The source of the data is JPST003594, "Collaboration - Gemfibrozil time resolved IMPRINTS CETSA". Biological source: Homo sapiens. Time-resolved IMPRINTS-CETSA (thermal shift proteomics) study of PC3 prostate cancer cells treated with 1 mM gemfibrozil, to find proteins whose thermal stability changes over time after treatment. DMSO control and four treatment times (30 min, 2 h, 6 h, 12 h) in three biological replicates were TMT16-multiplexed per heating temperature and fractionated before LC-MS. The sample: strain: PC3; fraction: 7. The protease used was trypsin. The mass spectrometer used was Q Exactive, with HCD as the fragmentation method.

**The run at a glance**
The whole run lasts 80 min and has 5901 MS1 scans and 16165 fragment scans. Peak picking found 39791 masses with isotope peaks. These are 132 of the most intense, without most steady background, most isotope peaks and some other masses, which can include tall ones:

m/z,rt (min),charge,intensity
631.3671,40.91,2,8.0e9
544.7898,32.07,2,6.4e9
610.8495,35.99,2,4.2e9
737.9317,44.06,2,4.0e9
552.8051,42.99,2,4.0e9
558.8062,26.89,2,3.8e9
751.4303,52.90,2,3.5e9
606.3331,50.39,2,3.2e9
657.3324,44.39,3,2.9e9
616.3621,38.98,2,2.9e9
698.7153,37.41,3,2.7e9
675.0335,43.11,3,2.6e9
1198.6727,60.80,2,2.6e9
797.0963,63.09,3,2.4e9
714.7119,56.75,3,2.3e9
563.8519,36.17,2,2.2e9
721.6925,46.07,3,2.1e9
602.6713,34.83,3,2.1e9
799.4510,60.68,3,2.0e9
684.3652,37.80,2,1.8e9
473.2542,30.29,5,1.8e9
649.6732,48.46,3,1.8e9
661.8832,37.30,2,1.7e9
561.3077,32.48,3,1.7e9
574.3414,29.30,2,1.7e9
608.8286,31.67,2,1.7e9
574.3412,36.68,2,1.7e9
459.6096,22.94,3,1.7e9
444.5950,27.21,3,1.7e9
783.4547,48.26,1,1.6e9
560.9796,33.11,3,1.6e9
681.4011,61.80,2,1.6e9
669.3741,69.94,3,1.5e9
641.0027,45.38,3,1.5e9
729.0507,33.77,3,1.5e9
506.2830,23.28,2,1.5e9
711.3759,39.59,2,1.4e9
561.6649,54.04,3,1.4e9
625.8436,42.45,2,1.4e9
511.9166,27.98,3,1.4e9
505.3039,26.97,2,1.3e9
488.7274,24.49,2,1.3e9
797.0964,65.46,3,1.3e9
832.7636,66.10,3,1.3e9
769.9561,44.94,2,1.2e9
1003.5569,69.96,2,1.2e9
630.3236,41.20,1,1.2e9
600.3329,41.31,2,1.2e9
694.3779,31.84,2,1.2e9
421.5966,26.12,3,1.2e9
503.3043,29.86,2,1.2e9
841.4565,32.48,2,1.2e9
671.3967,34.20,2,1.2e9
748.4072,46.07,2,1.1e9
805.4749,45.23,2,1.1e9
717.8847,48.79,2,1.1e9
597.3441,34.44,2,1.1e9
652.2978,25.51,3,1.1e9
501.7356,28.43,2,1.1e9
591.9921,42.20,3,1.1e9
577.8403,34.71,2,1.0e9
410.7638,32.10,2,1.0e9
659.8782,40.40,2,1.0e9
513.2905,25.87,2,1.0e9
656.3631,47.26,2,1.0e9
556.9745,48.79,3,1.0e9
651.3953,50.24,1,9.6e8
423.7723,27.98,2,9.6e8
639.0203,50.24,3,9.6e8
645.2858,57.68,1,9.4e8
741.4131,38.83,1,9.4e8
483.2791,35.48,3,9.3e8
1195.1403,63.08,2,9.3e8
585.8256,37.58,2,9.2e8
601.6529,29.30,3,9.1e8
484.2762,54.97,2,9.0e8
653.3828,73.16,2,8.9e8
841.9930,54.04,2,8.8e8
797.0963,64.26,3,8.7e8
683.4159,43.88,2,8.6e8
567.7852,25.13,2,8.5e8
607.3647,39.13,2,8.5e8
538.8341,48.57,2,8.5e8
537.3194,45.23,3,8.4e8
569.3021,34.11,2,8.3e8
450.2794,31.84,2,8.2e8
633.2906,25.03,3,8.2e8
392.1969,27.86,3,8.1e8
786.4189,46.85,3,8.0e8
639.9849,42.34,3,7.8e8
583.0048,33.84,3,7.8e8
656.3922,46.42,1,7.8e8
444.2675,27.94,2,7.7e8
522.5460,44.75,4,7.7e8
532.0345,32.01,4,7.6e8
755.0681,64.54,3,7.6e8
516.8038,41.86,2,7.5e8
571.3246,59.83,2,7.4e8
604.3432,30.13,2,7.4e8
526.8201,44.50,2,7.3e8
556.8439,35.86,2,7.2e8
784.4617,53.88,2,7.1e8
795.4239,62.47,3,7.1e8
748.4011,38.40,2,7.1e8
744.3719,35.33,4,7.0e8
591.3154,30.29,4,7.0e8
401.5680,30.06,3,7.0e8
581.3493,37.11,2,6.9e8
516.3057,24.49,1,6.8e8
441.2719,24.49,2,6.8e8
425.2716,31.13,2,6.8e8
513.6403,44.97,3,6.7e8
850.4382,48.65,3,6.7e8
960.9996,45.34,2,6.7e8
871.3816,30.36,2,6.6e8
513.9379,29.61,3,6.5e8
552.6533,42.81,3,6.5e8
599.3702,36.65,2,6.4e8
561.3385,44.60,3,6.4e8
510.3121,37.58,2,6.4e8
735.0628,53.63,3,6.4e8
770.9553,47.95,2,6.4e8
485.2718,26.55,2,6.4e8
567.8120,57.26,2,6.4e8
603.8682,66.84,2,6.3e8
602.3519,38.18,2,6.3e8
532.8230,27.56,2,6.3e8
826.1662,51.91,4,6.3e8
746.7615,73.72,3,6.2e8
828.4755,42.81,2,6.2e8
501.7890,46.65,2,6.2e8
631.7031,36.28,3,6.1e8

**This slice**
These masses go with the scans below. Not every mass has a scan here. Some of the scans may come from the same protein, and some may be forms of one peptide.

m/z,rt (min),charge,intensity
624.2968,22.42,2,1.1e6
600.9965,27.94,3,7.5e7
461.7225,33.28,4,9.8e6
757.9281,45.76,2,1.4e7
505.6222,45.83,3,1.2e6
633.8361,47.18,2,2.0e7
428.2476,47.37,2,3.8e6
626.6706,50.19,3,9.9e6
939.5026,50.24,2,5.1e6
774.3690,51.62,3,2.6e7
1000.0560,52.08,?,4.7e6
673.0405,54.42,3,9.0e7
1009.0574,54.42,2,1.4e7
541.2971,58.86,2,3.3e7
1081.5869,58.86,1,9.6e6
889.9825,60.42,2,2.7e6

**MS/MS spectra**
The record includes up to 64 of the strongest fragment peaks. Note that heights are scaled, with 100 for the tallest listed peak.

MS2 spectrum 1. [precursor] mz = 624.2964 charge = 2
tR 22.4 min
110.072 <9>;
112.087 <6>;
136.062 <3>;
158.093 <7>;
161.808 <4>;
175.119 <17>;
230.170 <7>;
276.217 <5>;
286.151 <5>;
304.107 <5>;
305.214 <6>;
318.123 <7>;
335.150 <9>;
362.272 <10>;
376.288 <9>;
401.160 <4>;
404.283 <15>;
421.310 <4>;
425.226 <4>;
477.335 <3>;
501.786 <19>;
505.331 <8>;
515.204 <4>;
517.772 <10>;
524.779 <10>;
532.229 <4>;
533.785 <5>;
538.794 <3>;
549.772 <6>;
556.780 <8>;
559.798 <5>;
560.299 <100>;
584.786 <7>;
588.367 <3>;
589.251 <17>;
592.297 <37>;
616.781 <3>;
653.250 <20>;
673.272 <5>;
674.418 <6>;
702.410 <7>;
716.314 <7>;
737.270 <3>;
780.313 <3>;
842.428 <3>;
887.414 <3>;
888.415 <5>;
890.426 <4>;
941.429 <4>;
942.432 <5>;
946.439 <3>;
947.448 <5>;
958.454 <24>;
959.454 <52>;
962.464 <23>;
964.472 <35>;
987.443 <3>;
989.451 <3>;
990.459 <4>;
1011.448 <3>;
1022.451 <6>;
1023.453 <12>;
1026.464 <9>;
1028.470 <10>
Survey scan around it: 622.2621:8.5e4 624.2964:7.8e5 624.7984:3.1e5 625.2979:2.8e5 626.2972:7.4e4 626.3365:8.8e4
Best hit: (tmtpro)-VTM(ox)NM(ox)C(cam)R 0.90
Protein: Alpha-2-macroglobulin (A2M, Q7SIH1, Bos taurus), a common contaminant
Assignments: 112.087 -> imm(R-NH3), 158.093 -> y1-NH3, 175.119 -> y1, 305.214 -> whole tag, 318.123 -> y2-NH3, 335.150 -> y2, 376.288 -> a1, 404.283 -> b1, 477.335 -> a2, 505.331 -> b2, 532.229 -> y4-CH4SO, 588.367 -> b3-CH4SO, 592.297 -> precursor-CH4SO++, 702.410 -> b4-CH4SO, 780.313 -> y6-CH4SO

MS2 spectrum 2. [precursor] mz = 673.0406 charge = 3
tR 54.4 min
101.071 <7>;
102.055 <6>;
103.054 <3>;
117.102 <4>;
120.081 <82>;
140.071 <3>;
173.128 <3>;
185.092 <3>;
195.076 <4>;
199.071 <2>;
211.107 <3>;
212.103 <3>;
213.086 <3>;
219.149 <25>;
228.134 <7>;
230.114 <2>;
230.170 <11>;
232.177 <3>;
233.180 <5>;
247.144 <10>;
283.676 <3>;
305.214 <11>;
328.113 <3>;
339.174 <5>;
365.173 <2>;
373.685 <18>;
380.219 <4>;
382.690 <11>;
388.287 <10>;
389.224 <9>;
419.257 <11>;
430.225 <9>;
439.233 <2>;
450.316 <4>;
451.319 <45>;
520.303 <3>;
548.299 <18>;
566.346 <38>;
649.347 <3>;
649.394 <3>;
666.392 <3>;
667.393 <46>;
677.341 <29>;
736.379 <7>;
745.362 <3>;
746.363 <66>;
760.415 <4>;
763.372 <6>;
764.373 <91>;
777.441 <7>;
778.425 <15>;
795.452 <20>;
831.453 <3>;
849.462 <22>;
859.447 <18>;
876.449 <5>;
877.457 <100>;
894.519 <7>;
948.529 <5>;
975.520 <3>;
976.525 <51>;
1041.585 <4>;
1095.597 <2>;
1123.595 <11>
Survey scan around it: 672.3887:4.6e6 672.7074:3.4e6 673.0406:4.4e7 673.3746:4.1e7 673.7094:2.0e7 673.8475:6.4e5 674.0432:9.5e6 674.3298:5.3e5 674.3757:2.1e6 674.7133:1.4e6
Best hit: (tmtpro)-NEESLVFVQTDK(tmtpro) 0.99
Protein: Alpha-2-macroglobulin (A2M, Q7SIH1, Bos taurus), a common contaminant
Assignments: 101.071 -> imm(Q), 102.055 -> imm(E), 120.081 -> imm(F), 212.103 -> int QT-H2O, 219.149 -> int VF-CO, 228.134 -> int VQ, 230.114 -> int QT, 247.144 -> int VF, 283.676 -> y2++, 305.214 -> whole tag, 389.224 -> y4-H2O++, 419.257 -> b1, 451.319 -> y1, 520.303 -> a2, 548.299 -> b2, 566.346 -> y2, 649.347 -> a3, 667.393 -> y3, 677.341 -> b3, 736.379 -> a4, 746.363 -> b4-H2O, 764.373 -> b4, 777.441 -> y4-H2O, 778.425 -> y4-NH3, 795.452 -> y4, 849.462 -> a5, 859.447 -> b5-H2O, 877.457 -> b5, 894.519 -> y5, 948.529 -> a6, 976.525 -> b6, 1041.585 -> y6, 1095.597 -> a7, 1123.595 -> b7

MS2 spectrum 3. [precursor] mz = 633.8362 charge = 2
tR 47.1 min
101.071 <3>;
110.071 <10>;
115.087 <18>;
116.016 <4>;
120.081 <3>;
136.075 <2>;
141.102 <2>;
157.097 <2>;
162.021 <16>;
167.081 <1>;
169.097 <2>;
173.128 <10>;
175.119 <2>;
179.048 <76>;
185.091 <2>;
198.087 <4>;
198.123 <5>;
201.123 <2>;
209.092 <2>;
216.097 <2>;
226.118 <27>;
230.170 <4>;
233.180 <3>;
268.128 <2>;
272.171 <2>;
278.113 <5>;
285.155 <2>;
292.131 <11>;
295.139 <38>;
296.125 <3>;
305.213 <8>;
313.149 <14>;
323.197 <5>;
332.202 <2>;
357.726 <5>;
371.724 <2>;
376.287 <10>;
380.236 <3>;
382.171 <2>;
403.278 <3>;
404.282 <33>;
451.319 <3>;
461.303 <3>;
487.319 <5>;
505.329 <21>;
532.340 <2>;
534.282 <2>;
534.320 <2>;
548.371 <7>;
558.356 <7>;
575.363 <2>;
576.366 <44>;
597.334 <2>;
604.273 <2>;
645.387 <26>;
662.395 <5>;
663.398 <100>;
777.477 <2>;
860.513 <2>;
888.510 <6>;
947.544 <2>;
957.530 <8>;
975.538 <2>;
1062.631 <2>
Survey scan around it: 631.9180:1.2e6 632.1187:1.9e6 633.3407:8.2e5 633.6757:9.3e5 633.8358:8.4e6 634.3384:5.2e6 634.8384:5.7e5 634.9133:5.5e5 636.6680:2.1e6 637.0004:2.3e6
Best hit: (tmtpro)-VTASPQSLC(cam) 0.99
Protein: Alpha-2-macroglobulin (A2M, Q7SIH1, Bos taurus), a common contaminant
Assignments: 101.071 -> imm(Q), 157.097 -> int SP-CO, 167.081 -> int SP-H2O, 173.128 -> int SL-CO, 179.048 -> y1, 185.091 -> int SP, 198.087 -> int QS-H2O, 198.123 -> int PQ-CO, 201.123 -> int SL, 216.097 -> int QS, 226.118 -> int PQ, 292.131 -> y2, 295.139 -> int SPQ-H2O, 305.213 -> whole tag, 313.149 -> int SPQ, 376.287 -> a1, 404.282 -> b1, 487.319 -> b2-H2O, 505.329 -> b2, 548.371 -> a3, 558.356 -> b3-H2O, 576.366 -> b3, 604.273 -> y5, 645.387 -> b4-H2O, 663.398 -> b4, 860.513 -> a6, 888.510 -> b6, 947.544 -> a7, 957.530 -> b7-H2O, 975.538 -> b7

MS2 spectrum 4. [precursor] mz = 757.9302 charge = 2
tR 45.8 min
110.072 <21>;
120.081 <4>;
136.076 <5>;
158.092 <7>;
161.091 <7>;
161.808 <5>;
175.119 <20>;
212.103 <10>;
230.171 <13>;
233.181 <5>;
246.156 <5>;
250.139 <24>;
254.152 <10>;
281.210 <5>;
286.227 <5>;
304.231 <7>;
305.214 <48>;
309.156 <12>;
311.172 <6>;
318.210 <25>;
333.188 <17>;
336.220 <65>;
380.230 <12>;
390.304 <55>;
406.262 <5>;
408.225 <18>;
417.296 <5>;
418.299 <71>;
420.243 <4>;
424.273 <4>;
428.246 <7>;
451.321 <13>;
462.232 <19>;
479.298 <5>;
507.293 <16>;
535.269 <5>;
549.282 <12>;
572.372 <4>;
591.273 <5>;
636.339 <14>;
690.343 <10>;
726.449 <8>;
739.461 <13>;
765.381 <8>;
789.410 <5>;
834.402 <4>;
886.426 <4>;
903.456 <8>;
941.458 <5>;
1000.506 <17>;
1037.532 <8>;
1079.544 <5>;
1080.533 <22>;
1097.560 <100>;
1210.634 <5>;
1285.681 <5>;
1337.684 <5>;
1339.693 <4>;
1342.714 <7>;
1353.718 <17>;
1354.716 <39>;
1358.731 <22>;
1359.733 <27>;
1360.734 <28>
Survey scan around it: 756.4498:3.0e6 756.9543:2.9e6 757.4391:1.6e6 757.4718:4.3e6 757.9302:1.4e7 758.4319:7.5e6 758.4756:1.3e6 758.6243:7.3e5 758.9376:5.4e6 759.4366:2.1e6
Best hit: (tmtpro)-LPPNVVEESAR 0.99
Protein: Alpha-2-macroglobulin (A2M, Q7SIH1, Bos taurus), a common contaminant
Assignments: 158.092 -> y1-NH3, 175.119 -> y1, 246.156 -> y2, 305.214 -> whole tag, 309.156 -> int PPN, 311.172 -> int PNV, 333.188 -> y3, 390.304 -> a1, 408.225 -> int PPNV, 418.299 -> b1, 462.232 -> y4, 507.293 -> int PPNVV, 549.282 -> y10++, 591.273 -> y5, 636.339 -> int PPNVVE, 690.343 -> y6, 726.449 -> b4, 789.410 -> y7, 886.426 -> y8-NH3, 903.456 -> y8, 1000.506 -> y9, 1079.544 -> y10-H2O, 1080.533 -> y10-NH3, 1097.560 -> y10

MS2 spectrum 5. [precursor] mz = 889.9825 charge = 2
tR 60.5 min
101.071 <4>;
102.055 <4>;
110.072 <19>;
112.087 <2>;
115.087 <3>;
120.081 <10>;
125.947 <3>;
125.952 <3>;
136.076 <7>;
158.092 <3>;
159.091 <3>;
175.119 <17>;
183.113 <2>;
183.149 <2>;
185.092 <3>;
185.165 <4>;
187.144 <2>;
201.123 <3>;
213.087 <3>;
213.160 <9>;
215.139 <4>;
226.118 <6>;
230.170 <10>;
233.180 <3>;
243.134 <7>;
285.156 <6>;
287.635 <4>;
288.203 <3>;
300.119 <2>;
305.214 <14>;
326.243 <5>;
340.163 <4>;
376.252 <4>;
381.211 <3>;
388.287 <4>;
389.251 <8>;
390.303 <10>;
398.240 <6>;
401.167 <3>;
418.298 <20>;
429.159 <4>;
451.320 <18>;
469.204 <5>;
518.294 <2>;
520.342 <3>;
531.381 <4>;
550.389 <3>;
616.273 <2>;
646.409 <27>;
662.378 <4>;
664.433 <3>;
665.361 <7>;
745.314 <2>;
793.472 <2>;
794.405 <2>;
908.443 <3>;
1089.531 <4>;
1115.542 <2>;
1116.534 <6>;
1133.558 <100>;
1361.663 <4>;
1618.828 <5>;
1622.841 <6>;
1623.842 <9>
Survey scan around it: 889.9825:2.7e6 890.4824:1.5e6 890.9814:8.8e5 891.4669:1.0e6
Best hit: (tmtpro)-ILDPQNEFETLR 0.99
Protein: TBC1 domain family member 13 (TBC1D13, Q9NVG8)
Assignments: 101.071 -> imm(Q), 102.055 -> imm(E), 112.087 -> imm(R-NH3), 120.081 -> imm(F), 158.092 -> y1-NH3, 175.119 -> y1, 185.092 -> int DP-CO, 187.144 -> int TL-CO, 213.087 -> int DP, 215.139 -> int TL, 226.118 -> int PQ, 288.203 -> y2, 305.214 -> whole tag, 340.163 -> int PQN, 389.251 -> y3, 390.303 -> a1, 418.298 -> b1, 469.204 -> int PQNE, 518.294 -> y4, 531.381 -> b2, 616.273 -> int PQNEF, 646.409 -> b3, 665.361 -> y5, 745.314 -> int PQNEFE, 794.405 -> y6, 908.443 -> y7, 1115.542 -> y9-H2O, 1116.534 -> y9-NH3, 1133.558 -> y9, 1361.663 -> y11

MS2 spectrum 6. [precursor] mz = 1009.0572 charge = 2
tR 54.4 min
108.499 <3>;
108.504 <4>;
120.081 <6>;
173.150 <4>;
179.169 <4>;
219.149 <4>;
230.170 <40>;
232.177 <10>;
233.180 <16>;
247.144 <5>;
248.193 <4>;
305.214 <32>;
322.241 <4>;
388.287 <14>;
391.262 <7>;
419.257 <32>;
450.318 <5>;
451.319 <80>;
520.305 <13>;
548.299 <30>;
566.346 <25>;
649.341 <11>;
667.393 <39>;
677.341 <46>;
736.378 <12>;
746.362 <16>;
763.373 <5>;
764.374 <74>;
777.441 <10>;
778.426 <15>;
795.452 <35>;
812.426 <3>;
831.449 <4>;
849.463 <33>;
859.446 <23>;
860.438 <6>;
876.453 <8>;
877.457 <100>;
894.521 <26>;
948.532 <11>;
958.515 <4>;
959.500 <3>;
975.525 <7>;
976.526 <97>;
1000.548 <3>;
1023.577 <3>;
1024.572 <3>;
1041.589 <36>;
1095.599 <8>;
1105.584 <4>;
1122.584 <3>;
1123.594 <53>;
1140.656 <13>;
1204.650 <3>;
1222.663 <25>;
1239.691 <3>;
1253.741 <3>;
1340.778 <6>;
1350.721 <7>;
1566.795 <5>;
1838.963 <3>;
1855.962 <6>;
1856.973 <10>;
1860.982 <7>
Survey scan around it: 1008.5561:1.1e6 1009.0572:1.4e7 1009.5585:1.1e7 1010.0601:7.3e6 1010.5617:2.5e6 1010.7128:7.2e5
The same neutral mass as scan 2, in a different charge state and at about the same time. Shared peaks include that scan's b6, b7, y1, y2, y3, y4, y5 and y6.
Best hit: (tmtpro)-NEESLVFVQTDK(tmtpro) 0.99
Protein: Alpha-2-macroglobulin (A2M, Q7SIH1, Bos taurus), a common contaminant
Assignments: 120.081 -> imm(F), 219.149 -> int VF-CO, 247.144 -> int VF, 305.214 -> whole tag, 391.262 -> a1, 419.257 -> b1, 451.319 -> y1, 520.305 -> a2, 548.299 -> b2, 566.346 -> y2, 649.341 -> a3, 667.393 -> y3, 677.341 -> b3, 736.378 -> a4, 746.362 -> b4-H2O, 764.374 -> b4, 777.441 -> y4-H2O, 778.426 -> y4-NH3, 795.452 -> y4, 849.463 -> a5, 859.446 -> b5-H2O, 860.438 -> b5-NH3, 877.457 -> b5, 894.521 -> y5, 948.532 -> a6, 958.515 -> b6-H2O, 959.500 -> b6-NH3, 976.526 -> b6, 1000.548 -> precursor-NH3++, 1023.577 -> y6-H2O, 1024.572 -> y6-NH3, 1041.589 -> y6, 1095.599 -> a7, 1105.584 -> b7-H2O, 1123.594 -> b7, 1140.656 -> y7, 1204.650 -> b8-H2O, 1222.663 -> b8, 1253.741 -> y8, 1340.778 -> y9, 1350.721 -> b9, 1566.795 -> b11

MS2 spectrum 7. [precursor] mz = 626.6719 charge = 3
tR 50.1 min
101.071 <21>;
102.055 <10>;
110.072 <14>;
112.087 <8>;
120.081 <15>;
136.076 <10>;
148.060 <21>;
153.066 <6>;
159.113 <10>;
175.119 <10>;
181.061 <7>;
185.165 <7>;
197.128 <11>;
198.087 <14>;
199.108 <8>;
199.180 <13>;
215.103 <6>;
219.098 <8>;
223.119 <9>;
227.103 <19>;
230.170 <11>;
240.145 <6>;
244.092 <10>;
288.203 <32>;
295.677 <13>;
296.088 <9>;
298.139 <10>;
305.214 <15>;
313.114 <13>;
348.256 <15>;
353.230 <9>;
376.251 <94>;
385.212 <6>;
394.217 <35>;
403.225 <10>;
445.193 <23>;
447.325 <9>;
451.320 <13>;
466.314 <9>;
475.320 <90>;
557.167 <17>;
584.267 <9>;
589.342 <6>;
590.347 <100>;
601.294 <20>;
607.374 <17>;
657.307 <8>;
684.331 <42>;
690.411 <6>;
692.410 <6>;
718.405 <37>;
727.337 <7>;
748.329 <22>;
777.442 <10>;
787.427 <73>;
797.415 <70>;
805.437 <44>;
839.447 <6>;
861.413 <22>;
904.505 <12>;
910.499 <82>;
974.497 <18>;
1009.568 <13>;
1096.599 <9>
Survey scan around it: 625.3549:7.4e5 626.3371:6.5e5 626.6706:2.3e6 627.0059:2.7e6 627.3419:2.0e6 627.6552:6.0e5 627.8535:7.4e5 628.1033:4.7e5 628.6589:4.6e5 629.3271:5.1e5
Best hit: (tmtpro)-AVDQSVLLM(ox)RPEAE 0.99
Protein: Alpha-2-macroglobulin (A2M, Q7SIH1, Bos taurus), a common contaminant
Assignments: 101.071 -> imm(Q), 102.055 -> imm(E), 112.087 -> imm(R-NH3), 148.060 -> y1, 199.108 -> int PE-CO, 215.103 -> int VD, 219.098 -> y2, 227.103 -> int PE, 244.092 -> int DQ, 298.139 -> int PEA, 305.214 -> whole tag, 348.256 -> a1, 376.251 -> b1, 445.193 -> y4, 447.325 -> a2, 475.320 -> b2, 584.267 -> y5-NH3, 590.347 -> b3, 601.294 -> y5, 684.331 -> y6-CH4SO, 690.411 -> a4, 718.405 -> b4, 748.329 -> y6, 777.442 -> a5, 787.427 -> b5-H2O, 797.415 -> y7-CH4SO, 805.437 -> b5, 861.413 -> y7, 904.505 -> b6, 910.499 -> y8-CH4SO, 974.497 -> y8, 1009.568 -> y9-CH4SO, 1096.599 -> y10-CH4SO

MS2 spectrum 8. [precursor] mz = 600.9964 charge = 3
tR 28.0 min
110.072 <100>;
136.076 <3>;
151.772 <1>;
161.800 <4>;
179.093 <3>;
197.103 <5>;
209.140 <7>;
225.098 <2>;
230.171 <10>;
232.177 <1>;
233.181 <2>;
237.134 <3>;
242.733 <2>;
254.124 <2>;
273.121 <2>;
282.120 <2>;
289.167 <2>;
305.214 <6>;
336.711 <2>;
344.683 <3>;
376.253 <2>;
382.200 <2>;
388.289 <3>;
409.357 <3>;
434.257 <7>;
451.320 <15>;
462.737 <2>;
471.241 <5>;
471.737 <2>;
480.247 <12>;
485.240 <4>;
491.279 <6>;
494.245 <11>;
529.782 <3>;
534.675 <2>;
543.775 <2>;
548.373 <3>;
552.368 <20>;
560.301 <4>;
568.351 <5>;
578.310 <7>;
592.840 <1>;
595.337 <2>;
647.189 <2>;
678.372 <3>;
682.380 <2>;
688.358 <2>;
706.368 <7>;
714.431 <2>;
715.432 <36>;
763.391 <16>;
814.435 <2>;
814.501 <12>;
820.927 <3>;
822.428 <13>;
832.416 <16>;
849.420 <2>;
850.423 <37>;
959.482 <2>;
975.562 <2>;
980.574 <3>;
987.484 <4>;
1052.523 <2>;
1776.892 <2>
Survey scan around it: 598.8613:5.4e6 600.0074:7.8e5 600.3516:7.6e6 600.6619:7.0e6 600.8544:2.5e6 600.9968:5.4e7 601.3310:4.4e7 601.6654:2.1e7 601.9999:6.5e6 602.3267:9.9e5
Best hit: (tmtpro)-EGSQGSHVYTK(tmtpro) 0.99
Protein: Alpha-2-macroglobulin (A2M, Q7SIH1, Bos taurus), a common contaminant
Assignments: 110.072 -> imm(H), 136.076 -> imm(Y), 197.103 -> int SH-CO, 209.140 -> int HV-CO, 225.098 -> int SH, 237.134 -> int HV, 273.121 -> int GSQ, 282.120 -> int GSH, 305.214 -> whole tag, 434.257 -> b1, 451.320 -> y1, 485.240 -> b7-H2O++, 491.279 -> b2, 494.245 -> b7++, 543.775 -> b8++, 552.368 -> y2, 560.301 -> b3-H2O, 578.310 -> b3, 678.372 -> a4, 688.358 -> b4-H2O, 706.368 -> b4, 715.432 -> y3, 763.391 -> b5, 814.501 -> y4, 822.428 -> a6, 832.416 -> b6-H2O, 850.423 -> b6, 959.482 -> a7, 987.484 -> b7

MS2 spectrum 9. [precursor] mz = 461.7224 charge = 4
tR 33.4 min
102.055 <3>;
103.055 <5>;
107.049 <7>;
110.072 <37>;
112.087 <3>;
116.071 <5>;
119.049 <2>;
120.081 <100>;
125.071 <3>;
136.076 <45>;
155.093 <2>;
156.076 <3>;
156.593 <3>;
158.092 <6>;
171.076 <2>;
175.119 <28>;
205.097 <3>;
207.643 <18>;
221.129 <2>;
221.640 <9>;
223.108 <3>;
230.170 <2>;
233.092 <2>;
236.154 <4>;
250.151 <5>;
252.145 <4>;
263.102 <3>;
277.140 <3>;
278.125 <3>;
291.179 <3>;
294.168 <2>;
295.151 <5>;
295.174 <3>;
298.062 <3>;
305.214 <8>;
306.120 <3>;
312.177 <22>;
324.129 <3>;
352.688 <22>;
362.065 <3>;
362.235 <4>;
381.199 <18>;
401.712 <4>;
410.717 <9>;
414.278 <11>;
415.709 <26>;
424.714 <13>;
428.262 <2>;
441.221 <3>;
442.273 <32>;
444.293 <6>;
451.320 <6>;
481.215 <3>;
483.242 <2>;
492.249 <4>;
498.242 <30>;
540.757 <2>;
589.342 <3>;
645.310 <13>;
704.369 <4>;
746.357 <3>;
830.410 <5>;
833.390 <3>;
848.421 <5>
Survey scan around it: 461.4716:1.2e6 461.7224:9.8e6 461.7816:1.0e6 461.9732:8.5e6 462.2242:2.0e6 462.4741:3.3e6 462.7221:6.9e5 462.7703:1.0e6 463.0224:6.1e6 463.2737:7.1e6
Best hit: (tmtpro)-HFDGSYSTFGEHR 0.99
Protein: Alpha-2-macroglobulin (A2M, Q7SIH1, Bos taurus), a common contaminant
Assignments: 102.055 -> imm(E), 110.072 -> imm(H), 112.087 -> imm(R-NH3), 120.081 -> imm(F), 136.076 -> imm(Y), 156.593 -> y2++, 158.092 -> y1-NH3, 175.119 -> y1, 205.097 -> int FG, 221.640 -> b1++, 263.102 -> int FD, 294.168 -> y2-H2O, 295.151 -> y2-NH3, 295.174 -> b2++, 305.214 -> whole tag, 306.120 -> int GEH-H2O, 312.177 -> y2, 324.129 -> int GEH, 352.688 -> b3++, 381.199 -> b4++, 414.278 -> a1, 415.709 -> b5-H2O++, 424.714 -> b5++, 441.221 -> y3, 442.273 -> b1, 481.215 -> y4-NH3, 498.242 -> y4, 540.757 -> b7-H2O++, 589.342 -> b2, 645.310 -> y5, 704.369 -> b3, 746.357 -> y6, 830.410 -> b5-H2O, 833.390 -> y7, 848.421 -> b5

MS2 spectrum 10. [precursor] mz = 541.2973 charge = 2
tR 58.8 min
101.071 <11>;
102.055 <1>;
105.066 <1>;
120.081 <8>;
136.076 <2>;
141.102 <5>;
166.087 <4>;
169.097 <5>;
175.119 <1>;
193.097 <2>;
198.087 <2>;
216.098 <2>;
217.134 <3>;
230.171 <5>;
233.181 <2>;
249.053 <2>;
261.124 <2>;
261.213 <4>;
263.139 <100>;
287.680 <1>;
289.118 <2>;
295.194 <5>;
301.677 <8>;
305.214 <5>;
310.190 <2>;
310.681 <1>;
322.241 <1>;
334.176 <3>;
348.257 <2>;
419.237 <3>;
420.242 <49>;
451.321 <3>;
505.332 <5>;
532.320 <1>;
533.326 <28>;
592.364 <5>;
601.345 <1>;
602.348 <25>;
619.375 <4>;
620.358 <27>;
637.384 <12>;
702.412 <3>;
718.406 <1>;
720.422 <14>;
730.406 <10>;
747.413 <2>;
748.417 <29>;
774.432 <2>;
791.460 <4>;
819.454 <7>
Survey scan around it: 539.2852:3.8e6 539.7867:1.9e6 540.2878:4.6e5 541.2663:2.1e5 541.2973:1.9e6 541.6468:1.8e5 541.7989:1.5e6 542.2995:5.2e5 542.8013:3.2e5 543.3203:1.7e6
Best hit: (tmtpro)-DLSQAPF 0.99
Protein: Putative peptidyl-tRNA hydrolase PTRHD1 (PTRHD1, Q6GMV3)
Assignments: 101.071 -> imm(Q), 120.081 -> imm(F), 141.102 -> int AP-CO, 166.087 -> y1, 169.097 -> int AP, 198.087 -> int SQ-H2O, 216.098 -> int SQ, 263.139 -> y2, 305.214 -> whole tag, 334.176 -> y3, 420.242 -> b1, 505.332 -> a2, 533.326 -> b2, 592.364 -> a3, 602.348 -> b3-H2O, 620.358 -> b3, 720.422 -> a4, 730.406 -> b4-H2O, 748.417 -> b4, 791.460 -> a5, 819.454 -> b5

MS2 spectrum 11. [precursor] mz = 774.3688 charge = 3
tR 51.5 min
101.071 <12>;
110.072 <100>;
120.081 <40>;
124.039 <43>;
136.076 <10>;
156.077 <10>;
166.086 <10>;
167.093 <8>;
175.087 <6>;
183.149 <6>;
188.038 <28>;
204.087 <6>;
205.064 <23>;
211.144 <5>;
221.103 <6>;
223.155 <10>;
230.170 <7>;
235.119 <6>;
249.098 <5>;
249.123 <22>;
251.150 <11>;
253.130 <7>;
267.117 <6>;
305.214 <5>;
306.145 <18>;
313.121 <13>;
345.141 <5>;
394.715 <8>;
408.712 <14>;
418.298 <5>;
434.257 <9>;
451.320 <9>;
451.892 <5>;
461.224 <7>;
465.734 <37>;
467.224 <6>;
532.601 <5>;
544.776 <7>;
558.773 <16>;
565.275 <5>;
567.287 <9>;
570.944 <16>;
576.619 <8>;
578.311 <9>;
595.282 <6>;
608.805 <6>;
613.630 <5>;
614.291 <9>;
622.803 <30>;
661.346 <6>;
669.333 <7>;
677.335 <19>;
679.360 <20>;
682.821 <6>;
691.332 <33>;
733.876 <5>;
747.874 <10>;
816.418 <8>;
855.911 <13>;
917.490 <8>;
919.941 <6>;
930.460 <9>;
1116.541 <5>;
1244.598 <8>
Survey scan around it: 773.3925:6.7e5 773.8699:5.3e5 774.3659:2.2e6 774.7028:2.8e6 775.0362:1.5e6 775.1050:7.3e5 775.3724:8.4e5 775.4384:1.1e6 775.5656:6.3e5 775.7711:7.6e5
Best hit: (tmtpro)-EGSTHNWQHITDQIGM(ox)F 0.99
Protein: Aspartate aminotransferase, mitochondrial (GOT2, P00505)
Assignments: 101.071 -> imm(Q), 110.072 -> imm(H), 120.081 -> imm(F), 166.086 -> y1, 205.064 -> int GM(ox), 223.155 -> int HI-CO, 249.123 -> y2-CH4SO, 251.150 -> int HI, 305.214 -> whole tag, 306.145 -> y3-CH4SO, 313.121 -> y2, 345.141 -> int TDQ, 408.712 -> b5++, 434.257 -> b1, 465.734 -> b6++, 467.224 -> int HITD, 558.773 -> b7++, 578.311 -> b3, 614.291 -> b8-NH3++, 622.803 -> b8++, 661.346 -> b4-H2O, 679.360 -> b4, 682.821 -> b9-NH3++, 691.332 -> b9++, 747.874 -> b10++, 816.418 -> b5, 855.911 -> b12++, 919.941 -> b13++, 930.460 -> b6, 1116.541 -> b7, 1244.598 -> b8

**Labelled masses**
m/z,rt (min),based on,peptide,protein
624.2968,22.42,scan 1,(tmtpro)-VTM(ox)NM(ox)C(cam)R,"A2M of Bos taurus, a contaminant"
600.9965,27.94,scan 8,(tmtpro)-EGSQGSHVYTK(tmtpro),"A2M of Bos taurus, a contaminant"
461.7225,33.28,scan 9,(tmtpro)-HFDGSYSTFGEHR,"A2M of Bos taurus, a contaminant"
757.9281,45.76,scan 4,(tmtpro)-LPPNVVEESAR,"A2M of Bos taurus, a contaminant"
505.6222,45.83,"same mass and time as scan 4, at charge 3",(tmtpro)-LPPNVVEESAR,"A2M of Bos taurus, a contaminant"
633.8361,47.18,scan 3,(tmtpro)-VTASPQSLC(cam),"A2M of Bos taurus, a contaminant"
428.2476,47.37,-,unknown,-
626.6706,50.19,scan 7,(tmtpro)-AVDQSVLLM(ox)RPEAE,"A2M of Bos taurus, a contaminant"
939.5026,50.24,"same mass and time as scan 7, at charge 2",(tmtpro)-AVDQSVLLM(ox)RPEAE,"A2M of Bos taurus, a contaminant"
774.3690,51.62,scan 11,(tmtpro)-EGSTHNWQHITDQIGM(ox)F,GOT2
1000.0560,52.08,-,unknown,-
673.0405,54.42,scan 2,(tmtpro)-NEESLVFVQTDK(tmtpro),"A2M of Bos taurus, a contaminant"
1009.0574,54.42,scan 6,(tmtpro)-NEESLVFVQTDK(tmtpro),"A2M of Bos taurus, a contaminant"
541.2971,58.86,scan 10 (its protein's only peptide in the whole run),(tmtpro)-DLSQAPF,PTRHD1 (rests on one peptide)
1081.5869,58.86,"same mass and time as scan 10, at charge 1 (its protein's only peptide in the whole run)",(tmtpro)-DLSQAPF,PTRHD1 (rests on one peptide)
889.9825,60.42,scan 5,(tmtpro)-ILDPQNEFETLR,TBC1D13

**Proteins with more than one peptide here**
- Scans 1, 2, 3, 4, 6, 7, 8 and 9: 7 peptides of Alpha-2-macroglobulin (A2M, Q7SIH1, Bos taurus), a common contaminant. These scans cover residues 124-135, 264-270, 587-595, 599-612, 972-982, 1057-1069 and 1174-1184 of its 1510 residues.